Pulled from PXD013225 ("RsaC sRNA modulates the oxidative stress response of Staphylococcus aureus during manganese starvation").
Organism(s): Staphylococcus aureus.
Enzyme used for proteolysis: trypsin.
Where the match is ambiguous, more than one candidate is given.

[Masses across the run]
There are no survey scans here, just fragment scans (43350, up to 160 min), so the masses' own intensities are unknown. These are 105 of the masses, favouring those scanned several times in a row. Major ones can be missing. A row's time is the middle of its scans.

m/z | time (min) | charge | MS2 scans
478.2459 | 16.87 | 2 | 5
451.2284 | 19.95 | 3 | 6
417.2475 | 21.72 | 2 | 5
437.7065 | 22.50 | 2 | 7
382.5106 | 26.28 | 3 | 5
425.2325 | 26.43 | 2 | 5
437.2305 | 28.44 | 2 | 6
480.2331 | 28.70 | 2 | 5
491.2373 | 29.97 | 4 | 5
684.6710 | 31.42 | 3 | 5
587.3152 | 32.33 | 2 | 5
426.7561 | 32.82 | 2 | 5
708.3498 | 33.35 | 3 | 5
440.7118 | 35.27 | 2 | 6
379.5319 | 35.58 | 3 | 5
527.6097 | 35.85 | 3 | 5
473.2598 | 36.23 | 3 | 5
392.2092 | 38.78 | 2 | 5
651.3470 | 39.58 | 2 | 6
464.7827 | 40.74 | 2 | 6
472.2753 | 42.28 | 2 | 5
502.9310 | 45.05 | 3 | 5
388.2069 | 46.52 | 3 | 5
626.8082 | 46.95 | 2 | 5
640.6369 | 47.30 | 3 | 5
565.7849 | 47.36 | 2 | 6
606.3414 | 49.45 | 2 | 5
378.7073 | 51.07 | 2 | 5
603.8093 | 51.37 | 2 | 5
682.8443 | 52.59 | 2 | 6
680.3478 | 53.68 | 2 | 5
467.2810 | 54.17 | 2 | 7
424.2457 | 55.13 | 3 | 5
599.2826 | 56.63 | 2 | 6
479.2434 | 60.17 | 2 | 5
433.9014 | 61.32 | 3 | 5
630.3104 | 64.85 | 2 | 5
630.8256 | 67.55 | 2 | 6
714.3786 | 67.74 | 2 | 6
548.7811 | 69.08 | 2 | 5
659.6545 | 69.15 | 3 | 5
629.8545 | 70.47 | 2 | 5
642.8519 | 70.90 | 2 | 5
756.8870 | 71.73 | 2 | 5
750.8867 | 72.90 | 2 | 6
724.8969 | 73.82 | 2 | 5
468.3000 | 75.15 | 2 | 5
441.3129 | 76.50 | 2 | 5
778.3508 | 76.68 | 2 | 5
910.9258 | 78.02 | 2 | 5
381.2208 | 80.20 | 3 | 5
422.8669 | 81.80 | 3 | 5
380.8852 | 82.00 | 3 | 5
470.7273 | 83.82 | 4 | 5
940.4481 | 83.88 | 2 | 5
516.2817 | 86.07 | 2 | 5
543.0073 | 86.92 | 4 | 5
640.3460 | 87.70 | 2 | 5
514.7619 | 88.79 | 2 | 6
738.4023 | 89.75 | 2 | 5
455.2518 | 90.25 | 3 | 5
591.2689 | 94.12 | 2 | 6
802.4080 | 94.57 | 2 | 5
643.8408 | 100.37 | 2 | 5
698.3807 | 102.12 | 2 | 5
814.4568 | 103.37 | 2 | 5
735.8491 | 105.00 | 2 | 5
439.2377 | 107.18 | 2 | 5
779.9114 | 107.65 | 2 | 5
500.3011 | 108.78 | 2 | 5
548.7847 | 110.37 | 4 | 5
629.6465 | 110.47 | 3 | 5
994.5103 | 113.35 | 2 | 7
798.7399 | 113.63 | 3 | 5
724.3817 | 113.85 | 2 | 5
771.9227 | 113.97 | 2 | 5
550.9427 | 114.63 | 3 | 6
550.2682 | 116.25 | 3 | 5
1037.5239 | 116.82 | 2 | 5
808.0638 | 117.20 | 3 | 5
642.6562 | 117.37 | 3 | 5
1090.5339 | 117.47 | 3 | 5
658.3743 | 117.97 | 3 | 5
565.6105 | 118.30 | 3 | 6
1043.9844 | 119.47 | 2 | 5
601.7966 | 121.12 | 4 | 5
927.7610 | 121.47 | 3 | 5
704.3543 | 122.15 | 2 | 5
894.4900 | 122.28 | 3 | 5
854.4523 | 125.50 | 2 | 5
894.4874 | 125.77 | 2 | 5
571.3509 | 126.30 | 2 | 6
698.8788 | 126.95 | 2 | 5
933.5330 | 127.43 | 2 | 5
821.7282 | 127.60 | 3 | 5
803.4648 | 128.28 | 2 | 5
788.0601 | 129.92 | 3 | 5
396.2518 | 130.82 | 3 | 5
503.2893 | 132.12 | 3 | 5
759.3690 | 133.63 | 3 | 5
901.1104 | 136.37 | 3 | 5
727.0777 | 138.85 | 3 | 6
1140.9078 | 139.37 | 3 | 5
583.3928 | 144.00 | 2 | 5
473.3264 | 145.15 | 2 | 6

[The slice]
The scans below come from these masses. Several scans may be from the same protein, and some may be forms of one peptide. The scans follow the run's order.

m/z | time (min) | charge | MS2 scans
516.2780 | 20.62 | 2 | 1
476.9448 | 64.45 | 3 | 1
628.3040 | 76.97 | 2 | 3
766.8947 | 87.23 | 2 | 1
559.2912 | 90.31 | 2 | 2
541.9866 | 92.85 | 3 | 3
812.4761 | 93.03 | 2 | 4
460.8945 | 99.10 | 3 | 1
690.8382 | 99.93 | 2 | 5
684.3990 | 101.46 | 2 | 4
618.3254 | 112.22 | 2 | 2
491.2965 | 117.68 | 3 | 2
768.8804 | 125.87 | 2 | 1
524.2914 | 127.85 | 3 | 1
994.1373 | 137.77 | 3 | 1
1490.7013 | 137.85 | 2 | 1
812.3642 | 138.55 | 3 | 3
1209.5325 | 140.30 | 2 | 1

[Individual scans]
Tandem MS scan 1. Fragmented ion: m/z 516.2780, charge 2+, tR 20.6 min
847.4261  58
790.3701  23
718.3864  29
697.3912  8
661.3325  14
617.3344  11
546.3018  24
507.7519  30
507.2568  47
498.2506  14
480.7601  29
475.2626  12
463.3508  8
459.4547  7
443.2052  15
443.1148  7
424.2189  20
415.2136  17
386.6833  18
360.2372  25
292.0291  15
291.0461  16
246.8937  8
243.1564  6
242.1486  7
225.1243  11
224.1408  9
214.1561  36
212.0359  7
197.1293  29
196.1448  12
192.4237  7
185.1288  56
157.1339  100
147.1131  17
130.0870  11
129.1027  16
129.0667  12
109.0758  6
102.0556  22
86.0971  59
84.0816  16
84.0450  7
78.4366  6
Assignment: ALETARNEK
Posterior probability: 0.99
Next best: none
Source protein: Isoleucine--tRNA ligase (ileS, P41972)
Fragment assignments: {"a2": 157.1339, "imm. L/I": 86.0971, "y7": 847.4261, "b2": 185.1288, "y8 2+": 480.7601, "y6": 718.3864, "y4": 546.3018, "imm. E": 102.0556, "y7 2+": 424.2189, "y1": 147.1131, "b4": 415.2136, "imm. K-NH3": 84.0816, "y1-H2O": 129.1027, "y1-NH3": 130.0870, "y5": 617.3344, "imm. E-H2O": 84.0450}

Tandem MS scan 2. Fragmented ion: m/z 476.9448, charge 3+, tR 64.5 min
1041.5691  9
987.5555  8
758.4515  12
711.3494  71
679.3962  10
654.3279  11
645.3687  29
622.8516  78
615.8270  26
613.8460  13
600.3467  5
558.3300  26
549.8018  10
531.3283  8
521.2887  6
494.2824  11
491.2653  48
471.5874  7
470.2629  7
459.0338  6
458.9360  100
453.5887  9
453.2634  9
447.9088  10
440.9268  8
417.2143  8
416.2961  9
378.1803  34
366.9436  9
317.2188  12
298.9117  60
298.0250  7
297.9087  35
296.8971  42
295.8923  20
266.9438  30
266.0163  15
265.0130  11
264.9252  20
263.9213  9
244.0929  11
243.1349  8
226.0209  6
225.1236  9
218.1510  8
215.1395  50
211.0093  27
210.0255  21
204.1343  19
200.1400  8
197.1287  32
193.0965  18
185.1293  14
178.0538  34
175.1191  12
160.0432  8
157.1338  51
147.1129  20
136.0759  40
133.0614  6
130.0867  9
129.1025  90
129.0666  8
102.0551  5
Against scan 1, this peptide measures about 397.27 Da heavier. Recurring here: scan 1's b2 and y1. Moved by the same mass, divided by the ion's charge: scan 1's y7 2+ to 622.8516 (y11 2+ here), y8 2+ to 679.3962 (y12 2+ here).
Assignment: ALETARNEKVIGK
Posterior probability: 0.90
Next best: none
Source protein: Isoleucine--tRNA ligase (ileS, P41972)
Fragment assignments: {"y1-H2O": 129.1025, "y11 2+": 622.8516, "a2": 157.1338, "y10 2+": 558.3300, "y1": 147.1129, "y2": 204.1343, "b2": 185.1293, "y11-H2O 2+": 613.8460, "y3": 317.2188, "y12 2+": 679.3962, "y1-NH3": 130.0867, "y12 3+": 453.2634, "imm. E": 102.0551}

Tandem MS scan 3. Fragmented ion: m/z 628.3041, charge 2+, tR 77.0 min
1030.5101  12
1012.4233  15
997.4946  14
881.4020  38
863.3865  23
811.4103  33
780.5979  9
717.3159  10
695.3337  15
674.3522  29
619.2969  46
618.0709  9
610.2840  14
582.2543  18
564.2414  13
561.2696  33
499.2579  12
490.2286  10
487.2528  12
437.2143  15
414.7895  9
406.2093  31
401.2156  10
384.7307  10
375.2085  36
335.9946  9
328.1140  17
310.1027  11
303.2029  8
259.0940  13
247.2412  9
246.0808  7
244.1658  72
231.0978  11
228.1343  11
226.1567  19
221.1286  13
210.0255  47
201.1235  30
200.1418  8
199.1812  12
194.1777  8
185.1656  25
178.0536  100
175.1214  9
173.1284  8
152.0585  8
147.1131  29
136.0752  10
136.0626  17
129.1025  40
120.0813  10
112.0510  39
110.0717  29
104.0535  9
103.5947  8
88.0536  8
Assignment: EESVHLADMPK
Posterior probability: 0.99
Next best: none
Source protein: Isoleucine--tRNA ligase (ileS, P41972)
Fragment assignments: {"y2": 244.1658, "p-H2O 2+": 619.2969, "y1-H2O": 129.1025, "b8": 881.4020, "y3": 375.2085, "y7": 811.4103, "y5": 561.2696, "y7 2+": 406.2093, "y1": 147.1131, "y6": 674.3522, "imm. H": 110.0717, "b8-H2O": 863.3865, "y2-H2O": 226.1567, "b5": 582.2543, "b3-H2O": 328.1140, "b9": 1012.4233, "int(HLAD)": 437.2143, "b6": 695.3337, "y9": 997.4946, "b5-H2O": 564.2414, "b2": 259.0940, "y9 2+": 499.2579, "a2": 231.0978, "y4": 490.2286, "imm. M": 104.0535}

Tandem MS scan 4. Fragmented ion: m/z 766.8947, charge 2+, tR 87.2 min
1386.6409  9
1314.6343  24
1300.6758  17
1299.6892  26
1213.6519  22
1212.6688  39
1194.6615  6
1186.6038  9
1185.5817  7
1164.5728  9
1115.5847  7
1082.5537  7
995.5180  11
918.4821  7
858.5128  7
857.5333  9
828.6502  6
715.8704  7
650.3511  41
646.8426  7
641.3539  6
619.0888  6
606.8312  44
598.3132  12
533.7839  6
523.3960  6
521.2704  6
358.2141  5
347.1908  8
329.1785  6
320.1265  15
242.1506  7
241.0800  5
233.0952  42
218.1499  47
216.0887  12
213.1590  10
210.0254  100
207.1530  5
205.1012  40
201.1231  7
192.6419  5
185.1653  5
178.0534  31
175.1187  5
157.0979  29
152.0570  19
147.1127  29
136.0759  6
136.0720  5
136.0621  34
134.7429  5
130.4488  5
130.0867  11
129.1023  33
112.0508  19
Assignment: unknown

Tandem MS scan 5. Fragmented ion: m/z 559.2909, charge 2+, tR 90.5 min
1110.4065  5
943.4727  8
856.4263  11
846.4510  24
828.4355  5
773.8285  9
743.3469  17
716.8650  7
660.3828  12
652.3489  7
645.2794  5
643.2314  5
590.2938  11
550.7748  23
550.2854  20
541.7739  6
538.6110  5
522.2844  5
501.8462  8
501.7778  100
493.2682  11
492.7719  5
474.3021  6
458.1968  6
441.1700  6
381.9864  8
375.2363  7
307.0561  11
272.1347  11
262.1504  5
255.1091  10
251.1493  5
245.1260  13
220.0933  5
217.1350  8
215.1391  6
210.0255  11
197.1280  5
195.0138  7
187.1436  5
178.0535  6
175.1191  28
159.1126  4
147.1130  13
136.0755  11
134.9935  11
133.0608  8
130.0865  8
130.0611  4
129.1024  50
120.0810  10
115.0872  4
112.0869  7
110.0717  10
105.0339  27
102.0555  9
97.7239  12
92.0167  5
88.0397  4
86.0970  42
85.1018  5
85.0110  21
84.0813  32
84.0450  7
Assignment: DRGEWVISR
Posterior probability: 0.99
Next best: none
Source protein: Isoleucine--tRNA ligase (ileS, P41972)
Fragment assignments: {"y8 2+": 501.7778, "imm. L/I": 86.0970, "y1": 175.1191, "y7": 846.4510, "p-NH3 2+": 550.7748, "p-H2O 2+": 550.2854, "b6": 743.3469, "y2-NH3": 245.1260, "y5": 660.3828, "b2": 272.1347, "b7": 856.4263, "y8-NH3 2+": 493.2682, "b2-NH3": 255.1091, "imm. E": 102.0555, "b8": 943.4727, "imm. E-H2O": 84.0450, "y3": 375.2363, "imm. R-NH3": 112.0869, "y4": 474.3021, "b4": 458.1968, "b4-NH3": 441.1700, "y8-H2O 2+": 492.7719, "y7-H2O": 828.4355, "y2": 262.1504, "a1": 88.0397}

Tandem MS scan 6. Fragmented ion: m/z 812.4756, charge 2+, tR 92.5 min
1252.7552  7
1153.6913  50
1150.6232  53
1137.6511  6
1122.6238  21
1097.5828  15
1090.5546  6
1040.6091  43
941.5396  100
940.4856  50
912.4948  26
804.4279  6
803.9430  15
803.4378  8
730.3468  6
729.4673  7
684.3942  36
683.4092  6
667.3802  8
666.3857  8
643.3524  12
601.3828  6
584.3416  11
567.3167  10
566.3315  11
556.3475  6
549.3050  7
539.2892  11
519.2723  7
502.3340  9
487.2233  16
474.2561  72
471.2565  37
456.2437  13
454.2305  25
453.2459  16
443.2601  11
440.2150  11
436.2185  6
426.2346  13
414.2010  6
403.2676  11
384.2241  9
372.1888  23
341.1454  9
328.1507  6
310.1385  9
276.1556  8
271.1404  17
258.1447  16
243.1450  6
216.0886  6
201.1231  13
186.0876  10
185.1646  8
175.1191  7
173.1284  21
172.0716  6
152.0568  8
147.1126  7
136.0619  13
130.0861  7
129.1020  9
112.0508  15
Assignment: SLGNVIVPDQVVKQK
Posterior probability: 0.99
Next best: none
Source protein: Isoleucine--tRNA ligase (ileS, P41972)
Fragment assignments: {"y8": 941.5396, "y10": 1153.6913, "y9": 1040.6091, "b5": 471.2565, "b5-NH3": 454.2305, "b4": 372.1888, "b11": 1122.6238, "a2": 173.1284, "int(GNV)": 271.1404, "b3": 258.1447, "b5-H2O": 453.2459, "b2": 201.1231, "y3": 403.2676, "a5": 443.2601, "int(VPDQ)": 440.2150, "b6-H2O": 566.3315, "b6": 584.3416, "b6-NH3": 567.3167, "y1-H2O": 129.1020, "y4": 502.3340, "int(LGNV)": 384.2241, "int(PDQ)": 341.1454, "b7-NH3": 666.3857, "int(PDQVVK)": 667.3802, "y11": 1252.7552, "y1": 147.1126, "y6": 729.4673, "y1-NH3": 130.0861, "int(GN)": 172.0716, "b7": 683.4092, "a6": 556.3475}
Likely interfering peptide: RSGADVSGPIPLPTEK, 2+, precursor 812.44. Ions: y2 276.1556, y4 474.2561, b5 487.2233, y6 684.3942, b8 730.3468, b10 940.4856, y11 1137.6511, b12 1150.6232

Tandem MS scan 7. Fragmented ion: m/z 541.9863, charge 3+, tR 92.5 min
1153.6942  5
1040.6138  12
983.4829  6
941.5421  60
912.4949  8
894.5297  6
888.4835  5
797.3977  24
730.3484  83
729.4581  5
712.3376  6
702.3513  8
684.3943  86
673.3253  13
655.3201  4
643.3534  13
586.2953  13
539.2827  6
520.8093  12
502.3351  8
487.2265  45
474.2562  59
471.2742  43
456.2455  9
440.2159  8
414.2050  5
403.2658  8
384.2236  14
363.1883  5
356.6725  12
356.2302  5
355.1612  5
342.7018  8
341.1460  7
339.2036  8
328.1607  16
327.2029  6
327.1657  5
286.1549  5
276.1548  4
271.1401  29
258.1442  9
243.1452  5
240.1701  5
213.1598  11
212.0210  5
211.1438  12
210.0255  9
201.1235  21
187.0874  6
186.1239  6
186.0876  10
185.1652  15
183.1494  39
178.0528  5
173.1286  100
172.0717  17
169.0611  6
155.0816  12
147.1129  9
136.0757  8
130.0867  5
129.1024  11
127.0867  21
The same neutral mass as scan 6, at another charge and at about the same time. The peaks in common include that scan's b3, y1, y3, y4, y6, y8, y9 and y10.
Assignment: SLGNVIVPDQVVKQK
Posterior probability: 0.99
Next best: none
Source protein: Isoleucine--tRNA ligase (ileS, P41972)
Fragment assignments: {"a2": 173.1286, "y8": 941.5421, "y8 2+": 471.2742, "int(GNV)": 271.1401, "b2": 201.1235, "int(LGNV)": 384.2236, "y9 2+": 520.8093, "y9": 1040.6138, "y1-H2O": 129.1024, "y1": 147.1129, "b3": 258.1442, "y4": 502.3351, "y3": 403.2658, "int(VPDQ)": 440.2159, "int(PDQ)": 341.1460, "int(NVI)": 327.2029, "int(PDQVV)": 539.2827, "y6": 729.4581, "y1-NH3": 130.0867, "y10": 1153.6942, "b4-NH3": 355.1612, "int(VKQ)": 356.2302}
Likely interfering peptide: RSGADVSGPIPLPTEK, 3+, precursor 541.96. Ions: y2 276.1548, y4 474.2562, b5 487.2265, b6 586.2953, b7 673.3253, y6 684.3943, b8 730.3484, y8 894.5297

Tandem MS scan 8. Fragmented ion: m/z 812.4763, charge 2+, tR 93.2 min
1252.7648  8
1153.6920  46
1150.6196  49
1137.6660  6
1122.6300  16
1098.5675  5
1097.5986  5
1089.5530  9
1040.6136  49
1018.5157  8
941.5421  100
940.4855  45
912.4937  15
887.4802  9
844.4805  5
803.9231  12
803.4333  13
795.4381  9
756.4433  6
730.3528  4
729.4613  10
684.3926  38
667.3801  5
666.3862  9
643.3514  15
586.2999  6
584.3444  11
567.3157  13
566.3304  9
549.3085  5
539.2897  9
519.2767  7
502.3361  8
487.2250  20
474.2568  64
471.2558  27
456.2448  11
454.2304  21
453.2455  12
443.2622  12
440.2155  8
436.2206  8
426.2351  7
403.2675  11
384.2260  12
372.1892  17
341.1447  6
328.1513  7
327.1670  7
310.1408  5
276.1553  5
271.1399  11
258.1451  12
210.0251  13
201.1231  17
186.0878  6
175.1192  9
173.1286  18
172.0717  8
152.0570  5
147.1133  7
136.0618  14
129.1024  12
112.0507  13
The same neutral mass as scan 7, in a different charge state. Recurring here: that scan's b3, y1, y3, y4, y6, y8, y9 and y10.
Assignment: SLGNVIVPDQVVKQK
Posterior probability: 0.99
Next best: none
Source protein: Isoleucine--tRNA ligase (ileS, P41972)
Fragment assignments: {"y8": 941.5421, "y9": 1040.6136, "y10": 1153.6920, "b5": 471.2558, "b5-NH3": 454.2304, "a2": 173.1286, "b2": 201.1231, "b4": 372.1892, "b11": 1122.6300, "b6-NH3": 567.3157, "int(LGNV)": 384.2260, "b3": 258.1451, "a5": 443.2622, "b5-H2O": 453.2455, "y1-H2O": 129.1024, "b6": 584.3444, "y3": 403.2675, "int(GNV)": 271.1399, "y6": 729.4613, "b7-NH3": 666.3862, "b6-H2O": 566.3304, "int(GN)": 172.0717, "y4": 502.3361, "int(VPDQ)": 440.2155, "y11": 1252.7648, "y1": 147.1133, "int(PDQ)": 341.1447, "int(PDQVVK)": 667.3801, "y7": 844.4805}
Likely interfering peptide: RSGADVSGPIPLPTEK, 2+, precursor 812.44. Ions: y2 276.1553, y4 474.2568, b5 487.2250, b6 586.2999, y6 684.3926, b8 730.3528, b10 940.4855, b12 1150.6196

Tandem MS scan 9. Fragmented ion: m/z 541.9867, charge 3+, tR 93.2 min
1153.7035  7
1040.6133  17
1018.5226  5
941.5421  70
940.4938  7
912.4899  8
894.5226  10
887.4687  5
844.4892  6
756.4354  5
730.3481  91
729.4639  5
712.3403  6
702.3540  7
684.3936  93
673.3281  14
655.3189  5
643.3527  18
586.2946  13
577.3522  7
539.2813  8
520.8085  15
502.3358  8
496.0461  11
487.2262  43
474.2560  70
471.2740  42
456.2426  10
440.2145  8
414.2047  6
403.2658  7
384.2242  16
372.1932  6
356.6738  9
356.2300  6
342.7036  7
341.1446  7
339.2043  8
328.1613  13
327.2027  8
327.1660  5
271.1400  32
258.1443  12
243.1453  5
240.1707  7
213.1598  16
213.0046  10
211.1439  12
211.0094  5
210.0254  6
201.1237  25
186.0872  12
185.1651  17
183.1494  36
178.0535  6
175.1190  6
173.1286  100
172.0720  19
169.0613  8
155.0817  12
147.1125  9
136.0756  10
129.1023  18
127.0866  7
The same neutral mass as scan 8, in a different charge state and at about the same time. Recurring here: that scan's y1, y3, y4, y6, y7, y8, y9 and y10.
Assignment: SLGNVIVPDQVVKQK
Posterior probability: 0.99
Next best: none
Source protein: Isoleucine--tRNA ligase (ileS, P41972)
Fragment assignments: {"a2": 173.1286, "y8": 941.5421, "y8 2+": 471.2740, "int(GNV)": 271.1400, "b2": 201.1237, "y1-H2O": 129.1023, "y9": 1040.6133, "int(LGNV)": 384.2242, "y9 2+": 520.8085, "b3": 258.1443, "y1": 147.1125, "int(VPDQ)": 440.2145, "y4": 502.3358, "int(PDQVV)": 539.2813, "int(NVI)": 327.2027, "int(PDQ)": 341.1446, "y10": 1153.7035, "y3": 403.2658, "y10 2+": 577.3522, "y7": 844.4892, "b4": 372.1932, "int(VKQ)": 356.2300, "y6": 729.4639}
Likely interfering peptide: RSGADVSGPIPLPTEK, 3+, precursor 541.96. Ions: y4 474.2560, b5 487.2262, b6 586.2946, b7 673.3281, y6 684.3936, b8 730.3481

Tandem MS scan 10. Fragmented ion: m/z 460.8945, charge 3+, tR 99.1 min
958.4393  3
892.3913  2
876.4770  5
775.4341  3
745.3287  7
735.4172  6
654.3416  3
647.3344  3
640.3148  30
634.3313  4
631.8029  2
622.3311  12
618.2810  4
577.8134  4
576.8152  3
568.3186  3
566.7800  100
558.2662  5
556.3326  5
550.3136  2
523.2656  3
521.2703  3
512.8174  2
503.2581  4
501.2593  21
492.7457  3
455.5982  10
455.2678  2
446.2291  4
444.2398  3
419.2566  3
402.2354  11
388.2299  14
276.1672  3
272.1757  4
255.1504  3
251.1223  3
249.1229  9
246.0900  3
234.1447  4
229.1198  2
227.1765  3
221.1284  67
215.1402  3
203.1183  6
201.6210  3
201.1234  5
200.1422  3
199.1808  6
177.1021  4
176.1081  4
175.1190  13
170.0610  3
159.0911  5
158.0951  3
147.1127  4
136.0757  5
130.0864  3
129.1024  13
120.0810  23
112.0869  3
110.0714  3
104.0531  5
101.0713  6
Assignment: TFMNLRDDVNR
Posterior probability: 0.99
Next best: none
Source protein: Isoleucine--tRNA ligase (ileS, P41972)
Fragment assignments: {"y9 2+": 566.7800, "a2": 221.1284, "y10 2+": 640.3148, "imm. F": 120.0810, "y8 2+": 501.2593, "y3": 388.2299, "y1": 175.1190, "b2": 249.1229, "y9-NH3 2+": 558.2662, "imm. M": 104.0531, "y4": 503.2581, "y5": 618.2810, "y8-NH3 2+": 492.7457, "imm. R-NH3": 112.0869, "int(MN)": 246.0900, "y1-NH3": 158.0951, "y7 2+": 444.2398, "y10-NH3 2+": 631.8029}

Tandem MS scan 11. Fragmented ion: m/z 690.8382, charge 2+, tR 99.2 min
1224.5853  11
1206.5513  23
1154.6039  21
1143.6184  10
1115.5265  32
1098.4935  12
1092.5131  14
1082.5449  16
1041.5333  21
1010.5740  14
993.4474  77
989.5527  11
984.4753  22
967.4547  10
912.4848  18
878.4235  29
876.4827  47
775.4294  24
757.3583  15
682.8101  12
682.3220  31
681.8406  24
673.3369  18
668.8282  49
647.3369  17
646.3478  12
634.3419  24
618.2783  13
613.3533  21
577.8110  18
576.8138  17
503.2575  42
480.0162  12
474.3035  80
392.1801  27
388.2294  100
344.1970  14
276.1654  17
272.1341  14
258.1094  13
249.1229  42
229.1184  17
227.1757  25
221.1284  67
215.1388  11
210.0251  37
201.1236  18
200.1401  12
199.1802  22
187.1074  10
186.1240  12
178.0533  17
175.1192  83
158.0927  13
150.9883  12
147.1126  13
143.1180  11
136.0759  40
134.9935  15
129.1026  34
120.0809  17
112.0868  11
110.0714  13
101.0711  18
Same neutral mass as scan 10, at another charge and at about the same time. Shared peaks include that scan's b2, y1, y3, y4 and y5.
Assignment: TFMNLRDDVNR
Posterior probability: 0.99
Next best: none
Source protein: Isoleucine--tRNA ligase (ileS, P41972)
Fragment assignments: {"y3": 388.2294, "y1": 175.1192, "b8": 993.4474, "a2": 221.1284, "y4": 503.2575, "b2": 249.1229, "y9-NH3": 1115.5265, "p-NH3 2+": 682.3220, "b7": 878.4235, "p-H2O 2+": 681.8406, "b10": 1206.5513, "y8-NH3": 984.4753, "imm. F": 120.0809, "y6-NH3": 757.3583, "y2-NH3": 272.1341, "b9": 1092.5131, "y1-NH3": 158.0927, "y5": 618.2783, "imm. R-NH3": 112.0868}

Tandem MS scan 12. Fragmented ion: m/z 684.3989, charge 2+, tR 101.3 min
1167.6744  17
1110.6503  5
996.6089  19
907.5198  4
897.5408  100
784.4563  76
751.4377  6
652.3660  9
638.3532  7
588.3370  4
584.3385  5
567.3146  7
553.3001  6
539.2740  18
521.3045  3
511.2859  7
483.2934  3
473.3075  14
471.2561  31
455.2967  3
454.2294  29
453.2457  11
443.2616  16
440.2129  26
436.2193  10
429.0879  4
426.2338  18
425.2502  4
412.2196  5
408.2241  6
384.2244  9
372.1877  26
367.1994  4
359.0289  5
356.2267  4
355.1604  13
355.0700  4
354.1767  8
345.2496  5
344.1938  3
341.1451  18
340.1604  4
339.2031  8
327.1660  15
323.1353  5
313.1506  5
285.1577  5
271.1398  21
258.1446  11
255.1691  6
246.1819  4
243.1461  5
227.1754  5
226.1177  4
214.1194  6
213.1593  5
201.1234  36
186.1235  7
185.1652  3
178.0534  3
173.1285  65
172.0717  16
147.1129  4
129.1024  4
Relative to scan 6, this peptide measures about 256.15 Da lighter. Recurring here: scan 6's b2, b3, b4, b5, b6 and y1. Shifted by that mass: scan 6's y4 to 246.1819 (y2 here), y6 to 473.3075 (y4 here), y9 to 784.4563 (y7 here), y10 to 897.5408 (y8 here), y11 to 996.6089 (y9 here).
Assignment: SLGNVIVPDQVVK
Posterior probability: 0.99
Next best: none
Source protein: Isoleucine--tRNA ligase (ileS, P41972)
Fragment assignments: {"y8": 897.5408, "y7": 784.4563, "a2": 173.1285, "b2": 201.1234, "b5": 471.2561, "b5-NH3": 454.2294, "b4": 372.1877, "int(VPDQ)": 440.2129, "int(GNV)": 271.1398, "y9": 996.6089, "int(PDQ)": 341.1451, "y11": 1167.6744, "a5": 443.2616, "int(GN)": 172.0717, "y4": 473.3075, "b4-NH3": 355.1604, "b3": 258.1446, "b5-H2O": 453.2457, "int(LGNV)": 384.2244, "b4-H2O": 354.1767, "b6-NH3": 567.3146, "int(NV-CO)": 186.1235, "int(NV)": 214.1194, "b6": 584.3385, "y3": 345.2496, "int(LGN)": 285.1577, "y10": 1110.6503, "int(VI)": 213.1593, "y2": 246.1819, "y1": 147.1129, "y1-H2O": 129.1024, "y5": 588.3370, "a4": 344.1938, "y4-H2O": 455.2967, "int(VI-CO)": 185.1652}

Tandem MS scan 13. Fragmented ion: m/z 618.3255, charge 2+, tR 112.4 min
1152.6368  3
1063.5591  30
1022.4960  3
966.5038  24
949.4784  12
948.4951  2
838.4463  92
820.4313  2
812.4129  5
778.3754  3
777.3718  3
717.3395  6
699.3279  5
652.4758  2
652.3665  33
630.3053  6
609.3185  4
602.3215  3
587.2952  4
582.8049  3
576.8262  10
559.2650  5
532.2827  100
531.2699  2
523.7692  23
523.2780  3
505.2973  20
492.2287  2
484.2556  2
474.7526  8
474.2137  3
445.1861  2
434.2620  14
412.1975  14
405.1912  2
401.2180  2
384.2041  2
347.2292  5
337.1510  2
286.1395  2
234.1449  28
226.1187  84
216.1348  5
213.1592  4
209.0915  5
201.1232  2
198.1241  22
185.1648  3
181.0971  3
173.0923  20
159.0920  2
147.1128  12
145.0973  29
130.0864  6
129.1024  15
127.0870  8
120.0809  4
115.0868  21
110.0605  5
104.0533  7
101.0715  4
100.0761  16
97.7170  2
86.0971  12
Assignment: ATPQWFASISK
Posterior probability: 0.99
Next best: none
Source protein: Isoleucine--tRNA ligase (ileS, P41972)
Fragment assignments: {"y9 2+": 532.2827, "y7": 838.4463, "int(PQ)": 226.1187, "y6": 652.3665, "y9": 1063.5591, "a2": 145.0973, "y2": 234.1449, "y8": 966.5038, "y9-NH3 2+": 523.7692, "int(PQ-CO)": 198.1241, "b2": 173.0923, "y5": 505.2973, "y1-H2O": 129.1024, "int(PQW)": 412.1975, "y4": 434.2620, "y1": 147.1128, "y8-NH3": 949.4784, "imm. L/I": 86.0971, "y8-H2O 2+": 474.7526, "int(PQWFAS)": 717.3395, "y1-NH3": 130.0864, "int(PQWFA)": 630.3053, "y2-H2O": 216.1348, "int(PQWF)": 559.2650, "y3": 347.2292, "imm. F": 120.0809, "p-H2O 2+": 609.3185, "imm. Q": 101.0715, "y10 2+": 582.8049, "y9-H2O 2+": 523.2780, "imm. W": 159.0920, "y8-H2O": 948.4951, "int(SI)": 201.1232, "int(WFA)": 405.1912, "y7-H2O": 820.4313}

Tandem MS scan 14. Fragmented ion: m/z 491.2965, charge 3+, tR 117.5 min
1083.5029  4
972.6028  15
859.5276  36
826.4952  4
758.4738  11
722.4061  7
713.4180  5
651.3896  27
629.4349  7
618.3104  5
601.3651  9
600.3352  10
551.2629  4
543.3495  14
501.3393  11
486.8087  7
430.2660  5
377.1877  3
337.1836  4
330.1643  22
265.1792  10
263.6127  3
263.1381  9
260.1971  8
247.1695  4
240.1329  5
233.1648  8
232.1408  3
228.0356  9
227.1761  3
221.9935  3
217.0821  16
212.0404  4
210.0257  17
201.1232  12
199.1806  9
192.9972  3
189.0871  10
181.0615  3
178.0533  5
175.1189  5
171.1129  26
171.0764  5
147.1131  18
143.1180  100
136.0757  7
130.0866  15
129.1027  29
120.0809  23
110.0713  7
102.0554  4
Assignment: AVTDLLTEKGALLK
Posterior probability: 0.99
Next best: none
Source protein: Isoleucine--tRNA ligase (ileS, P41972)
Fragment assignments: {"a2": 143.1180, "y8": 859.5276, "y1-H2O": 129.1027, "y12 2+": 651.3896, "b2": 171.1129, "int(TDL)": 330.1643, "y1": 147.1131, "int(TD)": 217.0821, "y9": 972.6028, "y1-NH3": 130.0866, "y10 2+": 543.3495, "int(VT)": 201.1232, "y7": 758.4738, "y5": 501.3393, "int(TD-CO)": 189.0871, "int(LL-CO)": 199.1806, "y2": 260.1971, "y6": 629.4349, "y9 2+": 486.8087, "y8 2+": 430.2660, "imm. E": 102.0554, "int(LL)": 227.1761}

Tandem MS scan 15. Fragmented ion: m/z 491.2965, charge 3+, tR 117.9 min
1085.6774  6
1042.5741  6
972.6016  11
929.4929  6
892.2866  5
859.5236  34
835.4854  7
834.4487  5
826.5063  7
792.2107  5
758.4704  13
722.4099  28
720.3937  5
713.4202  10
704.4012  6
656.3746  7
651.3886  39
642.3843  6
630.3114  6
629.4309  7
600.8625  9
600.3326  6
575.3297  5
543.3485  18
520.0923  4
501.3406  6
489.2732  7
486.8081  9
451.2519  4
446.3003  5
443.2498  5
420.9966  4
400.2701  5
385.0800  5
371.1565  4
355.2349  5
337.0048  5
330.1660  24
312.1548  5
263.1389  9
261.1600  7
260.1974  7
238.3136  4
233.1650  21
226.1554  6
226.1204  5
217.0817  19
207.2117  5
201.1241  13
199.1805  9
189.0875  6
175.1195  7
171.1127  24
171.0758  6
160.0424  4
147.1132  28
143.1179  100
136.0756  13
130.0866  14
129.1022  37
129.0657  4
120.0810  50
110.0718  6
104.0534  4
Same precursor as scan 14 and at about the same time. The peaks in common include that scan's y5, y6, y7, y8, y9, y9 2+, y10 2+ and y12 2+.
Assignment: AVTDLLTEKGALLK
Posterior probability: 0.99
Next best: none
Source protein: Isoleucine--tRNA ligase (ileS, P41972)
Fragment assignments: {"a2": 143.1179, "y12 2+": 651.3886, "y1-H2O": 129.1022, "y8": 859.5236, "y1": 147.1132, "b2": 171.1127, "int(TDL)": 330.1660, "int(TD)": 217.0817, "y10 2+": 543.3485, "y1-NH3": 130.0866, "y7": 758.4704, "int(VT)": 201.1241, "y9": 972.6016, "y9 2+": 486.8081, "y11 2+": 600.8625, "y2": 260.1974, "y6": 629.4309, "y10": 1085.6774, "y5": 501.3406, "int(TD-CO)": 189.0875, "y12-H2O 2+": 642.3843, "int(GALL)": 355.2349, "int(TDLL)": 443.2498, "int(TDL-H2O)": 312.1548, "int(GA)": 129.0657}

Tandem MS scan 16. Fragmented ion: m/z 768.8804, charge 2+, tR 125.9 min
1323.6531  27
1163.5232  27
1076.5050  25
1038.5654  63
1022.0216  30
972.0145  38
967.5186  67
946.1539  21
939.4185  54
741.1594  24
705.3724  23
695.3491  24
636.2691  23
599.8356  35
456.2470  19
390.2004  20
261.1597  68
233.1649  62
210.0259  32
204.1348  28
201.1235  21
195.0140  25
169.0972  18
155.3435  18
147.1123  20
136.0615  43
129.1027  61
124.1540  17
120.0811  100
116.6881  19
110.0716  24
Assignment: FLLSHGFVMDGEGK
Posterior probability: 0.99
Next best: none
Source protein: Isoleucine--tRNA ligase (ileS, P41972)
Fragment assignments: {"imm. F": 120.0811, "b2": 261.1597, "a2": 233.1649, "y1-H2O": 129.1027, "y9": 939.4185, "y2": 204.1348, "y11": 1163.5232, "y13 2+": 695.3491, "imm. H": 110.0716, "y6": 636.2691, "int(LS)": 201.1235, "y4": 390.2004, "y1": 147.1123}

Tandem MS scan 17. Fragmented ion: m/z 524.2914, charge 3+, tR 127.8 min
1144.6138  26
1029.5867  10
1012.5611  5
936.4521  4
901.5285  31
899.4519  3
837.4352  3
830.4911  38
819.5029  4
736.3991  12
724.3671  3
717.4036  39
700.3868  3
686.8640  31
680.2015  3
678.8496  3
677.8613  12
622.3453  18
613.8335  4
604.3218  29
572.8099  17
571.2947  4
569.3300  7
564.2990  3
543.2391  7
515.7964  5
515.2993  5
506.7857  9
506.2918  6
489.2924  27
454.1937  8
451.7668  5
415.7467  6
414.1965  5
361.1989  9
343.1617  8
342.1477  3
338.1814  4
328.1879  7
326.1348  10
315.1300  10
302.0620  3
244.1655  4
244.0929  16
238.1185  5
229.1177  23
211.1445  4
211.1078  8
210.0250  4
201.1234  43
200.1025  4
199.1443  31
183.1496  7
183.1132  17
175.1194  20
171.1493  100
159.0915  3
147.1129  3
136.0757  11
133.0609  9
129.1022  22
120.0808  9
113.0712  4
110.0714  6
Assignment: VVEVDQALLDKWR
Posterior probability: 0.99
Next best: none
Source protein: Isoleucine--tRNA ligase (ileS, P41972)
Fragment assignments: {"a2": 171.1493, "int(VE-CO)": 201.1234, "y5": 717.4036, "y6": 830.4911, "y11 2+": 686.8640, "b2": 199.1443, "y7": 901.5285, "y4": 604.3218, "y3": 489.2924, "y9": 1144.6138, "int(VE)": 229.1177, "y1": 175.1194, "y10 2+": 622.3453, "y9 2+": 572.8099, "int(DQ)": 244.0929, "y11-H2O 2+": 677.8613, "y12 2+": 736.3991, "y8": 1029.5867, "int(DQA)": 315.1300, "y2": 361.1989, "y8-NH3 2+": 506.7857, "int(VE-H2O)": 211.1078, "int(VDQ)": 343.1617, "b3": 328.1879, "y8-H2O 2+": 506.2918, "y6 2+": 415.7467, "y8 2+ iso1": 515.7964, "int(VDQA)": 414.1965, "y8 2+": 515.2993, "y8-NH3": 1012.5611, "int(QA)": 200.1025, "y10-NH3 2+": 613.8335, "y9-NH3 2+": 564.2990, "imm. W": 159.0915, "b8-NH3": 837.4352}

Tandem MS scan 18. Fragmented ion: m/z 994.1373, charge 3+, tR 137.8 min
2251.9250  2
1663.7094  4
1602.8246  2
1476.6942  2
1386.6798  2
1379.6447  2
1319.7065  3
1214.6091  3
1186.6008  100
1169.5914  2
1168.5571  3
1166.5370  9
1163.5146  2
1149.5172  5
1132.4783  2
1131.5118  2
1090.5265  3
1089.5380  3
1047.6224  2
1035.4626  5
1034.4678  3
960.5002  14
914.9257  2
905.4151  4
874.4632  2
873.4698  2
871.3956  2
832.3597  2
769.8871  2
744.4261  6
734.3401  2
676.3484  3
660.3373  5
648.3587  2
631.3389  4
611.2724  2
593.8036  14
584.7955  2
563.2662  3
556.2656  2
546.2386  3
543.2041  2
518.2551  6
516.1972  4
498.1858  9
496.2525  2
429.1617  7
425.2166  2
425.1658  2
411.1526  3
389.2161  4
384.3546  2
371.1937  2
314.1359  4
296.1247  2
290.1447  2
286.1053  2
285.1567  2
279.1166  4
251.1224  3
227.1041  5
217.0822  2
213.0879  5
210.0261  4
Assignment: FMLGNINDFNPDTDSIPESELLEVDR
Posterior probability: 0.99
Next best: none
Source protein: Isoleucine--tRNA ligase (ileS, P41972)
Fragment assignments: {"y10": 1186.6008, "y10 2+": 593.8036, "y8": 960.5002, "b10": 1166.5370, "int(PDTD)": 429.1617, "y4": 518.2551, "y6": 744.4261, "int(PE)": 227.1041, "int(PD)": 213.0879, "b10-NH3": 1149.5172, "b9-NH3": 1035.4626, "b2": 279.1166, "int(PDTDS)": 516.1972, "y3": 389.2161, "int(PDT)": 314.1359, "y5": 631.3389, "b15-H2O": 1663.7094, "b8": 905.4151, "y9": 1089.5380, "a2": 251.1224, "b6": 676.3484, "b9-H2O": 1034.4678, "b5-NH3": 546.2386, "b5": 563.2662, "a6": 648.3587, "y10-NH3": 1169.5914, "int(PESEL)": 556.2656, "int(LGN)": 285.1567, "int(DT)": 217.0822, "y2": 290.1447, "int(PDT-H2O)": 296.1247, "y7": 873.4698, "y10-H2O 2+": 584.7955}

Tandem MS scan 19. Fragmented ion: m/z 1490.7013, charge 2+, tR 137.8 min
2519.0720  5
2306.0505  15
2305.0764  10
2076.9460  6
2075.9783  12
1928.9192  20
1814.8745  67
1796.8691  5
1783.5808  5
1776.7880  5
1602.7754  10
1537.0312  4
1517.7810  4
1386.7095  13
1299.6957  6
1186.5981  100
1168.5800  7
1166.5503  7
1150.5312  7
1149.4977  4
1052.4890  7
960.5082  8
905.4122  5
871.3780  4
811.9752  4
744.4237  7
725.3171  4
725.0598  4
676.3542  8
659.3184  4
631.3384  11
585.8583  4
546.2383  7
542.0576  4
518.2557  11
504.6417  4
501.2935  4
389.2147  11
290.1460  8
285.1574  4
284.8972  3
The same neutral mass as scan 18, at another charge and at about the same time. The peaks in common include that scan's b10, y2, y3, y4, y5, y6, y8 and y10.
Assignment: FMLGNINDFNPDTDSIPESELLEVDR
Posterior probability: 0.99
Next best: none
Source protein: Isoleucine--tRNA ligase (ileS, P41972)
Fragment assignments: {"y10": 1186.5981, "y16": 1814.8745, "y17": 1928.9192, "y12": 1386.7095, "y18": 2075.9783, "y4": 518.2557, "y5": 631.3384, "y3": 389.2147, "y14": 1602.7754, "y20": 2305.0764, "y2": 290.1460, "b6": 676.3542, "y8": 960.5082, "y6": 744.4237, "y10-H2O": 1168.5800, "b10": 1166.5503, "b5-NH3": 546.2383, "b9": 1052.4890, "y11": 1299.6957, "y16-H2O": 1796.8691, "b16-H2O": 1776.7880, "b8": 905.4122, "b10-NH3": 1149.4977, "b6-NH3": 659.3184, "int(LGN)": 285.1574}

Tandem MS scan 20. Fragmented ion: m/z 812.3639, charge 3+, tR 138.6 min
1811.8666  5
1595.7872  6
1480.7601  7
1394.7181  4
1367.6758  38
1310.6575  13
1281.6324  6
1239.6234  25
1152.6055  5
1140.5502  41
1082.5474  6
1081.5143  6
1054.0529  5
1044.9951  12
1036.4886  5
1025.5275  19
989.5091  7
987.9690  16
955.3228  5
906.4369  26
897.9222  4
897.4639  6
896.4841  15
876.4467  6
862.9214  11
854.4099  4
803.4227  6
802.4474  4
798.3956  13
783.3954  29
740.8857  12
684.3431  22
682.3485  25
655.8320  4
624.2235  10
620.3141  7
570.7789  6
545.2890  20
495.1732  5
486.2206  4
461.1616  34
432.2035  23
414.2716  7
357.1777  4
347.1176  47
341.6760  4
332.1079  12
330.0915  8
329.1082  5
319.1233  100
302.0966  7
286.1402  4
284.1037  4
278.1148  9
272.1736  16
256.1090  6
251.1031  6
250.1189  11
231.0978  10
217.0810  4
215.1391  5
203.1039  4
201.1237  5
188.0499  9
Assignment: C(cam)WNYSEDLGAVDELTHLC(cam)PR
Posterior probability: 0.99
Next best: none
Source protein: Isoleucine--tRNA ligase (ileS, P41972)
Fragment assignments: {"a2": 319.1233, "b2": 347.1176, "y9": 1140.5502, "y12": 1367.6758, "b3": 461.1616, "y6": 783.3954, "y16 2+": 906.4369, "y5": 682.3485, "y10": 1239.6234, "y3": 432.2035, "y12 2+": 684.3431, "y4": 545.2890, "y8": 1025.5275, "y17 2+": 987.9690, "y2": 272.1736, "y7": 896.4841, "y11": 1310.6575, "y14 2+": 798.3956, "y18 2+": 1044.9951, "int(SED)": 332.1079, "y13 2+": 740.8857, "y15 2+": 862.9214, "int(NY-CO)": 250.1189, "b4": 624.2235, "int(NY)": 278.1148, "y13": 1480.7601, "y10 2+": 620.3141, "y9 2+": 570.7789, "y14": 1595.7872, "int(YS)": 251.1031, "y16": 1811.8666, "int(YSED)": 495.1732, "b7": 955.3228, "b2-H2O": 329.1082, "int(LT)": 215.1391, "int(DLGA)": 357.1777, "int(DLG)": 286.1402, "int(SE)": 217.0810, "y15-NH3 2+": 854.4099, "y16-NH3 2+": 897.9222, "y11 2+": 655.8320, "y5 2+": 341.6760}

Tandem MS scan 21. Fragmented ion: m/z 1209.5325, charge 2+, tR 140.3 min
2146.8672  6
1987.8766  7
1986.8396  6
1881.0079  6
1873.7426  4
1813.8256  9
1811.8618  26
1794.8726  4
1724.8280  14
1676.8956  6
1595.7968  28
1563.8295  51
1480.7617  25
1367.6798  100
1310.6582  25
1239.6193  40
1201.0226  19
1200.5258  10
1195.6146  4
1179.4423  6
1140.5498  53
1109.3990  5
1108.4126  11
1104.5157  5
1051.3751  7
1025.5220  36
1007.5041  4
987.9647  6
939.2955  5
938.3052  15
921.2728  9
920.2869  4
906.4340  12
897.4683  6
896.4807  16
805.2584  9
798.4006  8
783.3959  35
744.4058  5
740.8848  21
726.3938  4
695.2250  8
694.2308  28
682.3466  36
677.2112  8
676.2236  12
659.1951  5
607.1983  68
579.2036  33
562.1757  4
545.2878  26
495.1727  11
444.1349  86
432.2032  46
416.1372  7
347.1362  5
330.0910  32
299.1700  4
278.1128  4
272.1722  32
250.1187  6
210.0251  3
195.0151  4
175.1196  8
Relative to scan 20, this peptide measures about 17.02 Da lighter. The peaks in common include that scan's y12, y13, y13 2+, y14, y14 2+, y16, y16 2+ and y17 2+. Shifted by that mass: that scan's b2 to 330.0910, b3 to 444.1349, b4 to 607.1983, b7 to 938.3052.
Assignment: C(pyrocam)WNYSEDLGAVDELTHLC(cam)PR
Posterior probability: 0.75
Next best: another sequence or form [0.25]
Source protein: Isoleucine--tRNA ligase (ileS, P41972), if the peptide is right
Fragment assignments: {"y12": 1367.6798, "b3": 444.1349, "b4": 607.1983, "y9": 1140.5498, "y3": 432.2032, "y10": 1239.6193, "y5": 682.3466, "y8": 1025.5220, "y6": 783.3959, "a4": 579.2036, "y2": 272.1722, "b2": 330.0910, "y14": 1595.7968, "b5": 694.2308, "y4": 545.2878, "y16": 1811.8618, "y11": 1310.6582, "y13": 1480.7617, "y13 2+": 740.8848, "p-NH3 2+": 1201.0226, "y7": 896.4807, "b7": 938.3052, "y15": 1724.8280, "y16 2+": 906.4340, "b5-H2O": 676.2236, "int(YSED)": 495.1727, "b9": 1108.4126, "p-H2O 2+": 1200.5258, "b7-NH3": 921.2728, "b6-H2O": 805.2584, "b5-NH3": 677.2112, "y1": 175.1196, "y14 2+": 798.4006, "a3": 416.1372, "b8": 1051.3751, "int(NY-CO)": 250.1187, "y17 2+": 987.9647, "b10": 1179.4423, "b7-H2O": 920.2869, "y8-H2O": 1007.5041, "int(NY)": 278.1128}

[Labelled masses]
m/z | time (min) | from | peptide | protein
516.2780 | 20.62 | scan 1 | ALETARNEK | ileS
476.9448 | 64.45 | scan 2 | ALETARNEKVIGK | ileS
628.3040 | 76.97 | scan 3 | EESVHLADMPK | ileS
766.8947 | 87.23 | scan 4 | unknown | -
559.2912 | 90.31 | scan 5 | DRGEWVISR | ileS
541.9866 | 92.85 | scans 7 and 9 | SLGNVIVPDQVVKQK | ileS
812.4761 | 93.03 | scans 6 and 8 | SLGNVIVPDQVVKQK | ileS
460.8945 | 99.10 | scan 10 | TFMNLRDDVNR | ileS
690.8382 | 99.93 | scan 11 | TFMNLRDDVNR | ileS
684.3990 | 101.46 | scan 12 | SLGNVIVPDQVVK | ileS
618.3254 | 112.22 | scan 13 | ATPQWFASISK | ileS
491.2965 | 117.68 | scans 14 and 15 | AVTDLLTEKGALLK | ileS
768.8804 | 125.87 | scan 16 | FLLSHGFVMDGEGK | ileS
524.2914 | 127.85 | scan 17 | VVEVDQALLDKWR | ileS
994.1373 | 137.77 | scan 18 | FMLGNINDFNPDTDSIPESELLEVDR | ileS
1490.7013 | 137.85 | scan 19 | FMLGNINDFNPDTDSIPESELLEVDR | ileS
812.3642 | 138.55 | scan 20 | C(cam)WNYSEDLGAVDELTHLC(cam)PR | ileS
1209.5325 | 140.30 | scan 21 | C(pyrocam)WNYSEDLGAVDELTHLC(cam)PR (uncertain) | ileS, if the peptide is right

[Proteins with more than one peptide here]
- Scans 1, 2, 3, 5, 6, 7, 8, 9, 10, 11, 12, 13, 14, 15, 16, 17, 18, 19 and 20: 13 peptides of Isoleucine--tRNA ligase (ileS, P41972). These scans cover residues 373-386, 408-418, 447-455, 581-594, 599-613, 654-679, 776-823 and 889-908 of its 917 residues. Scan 21 may belong here too.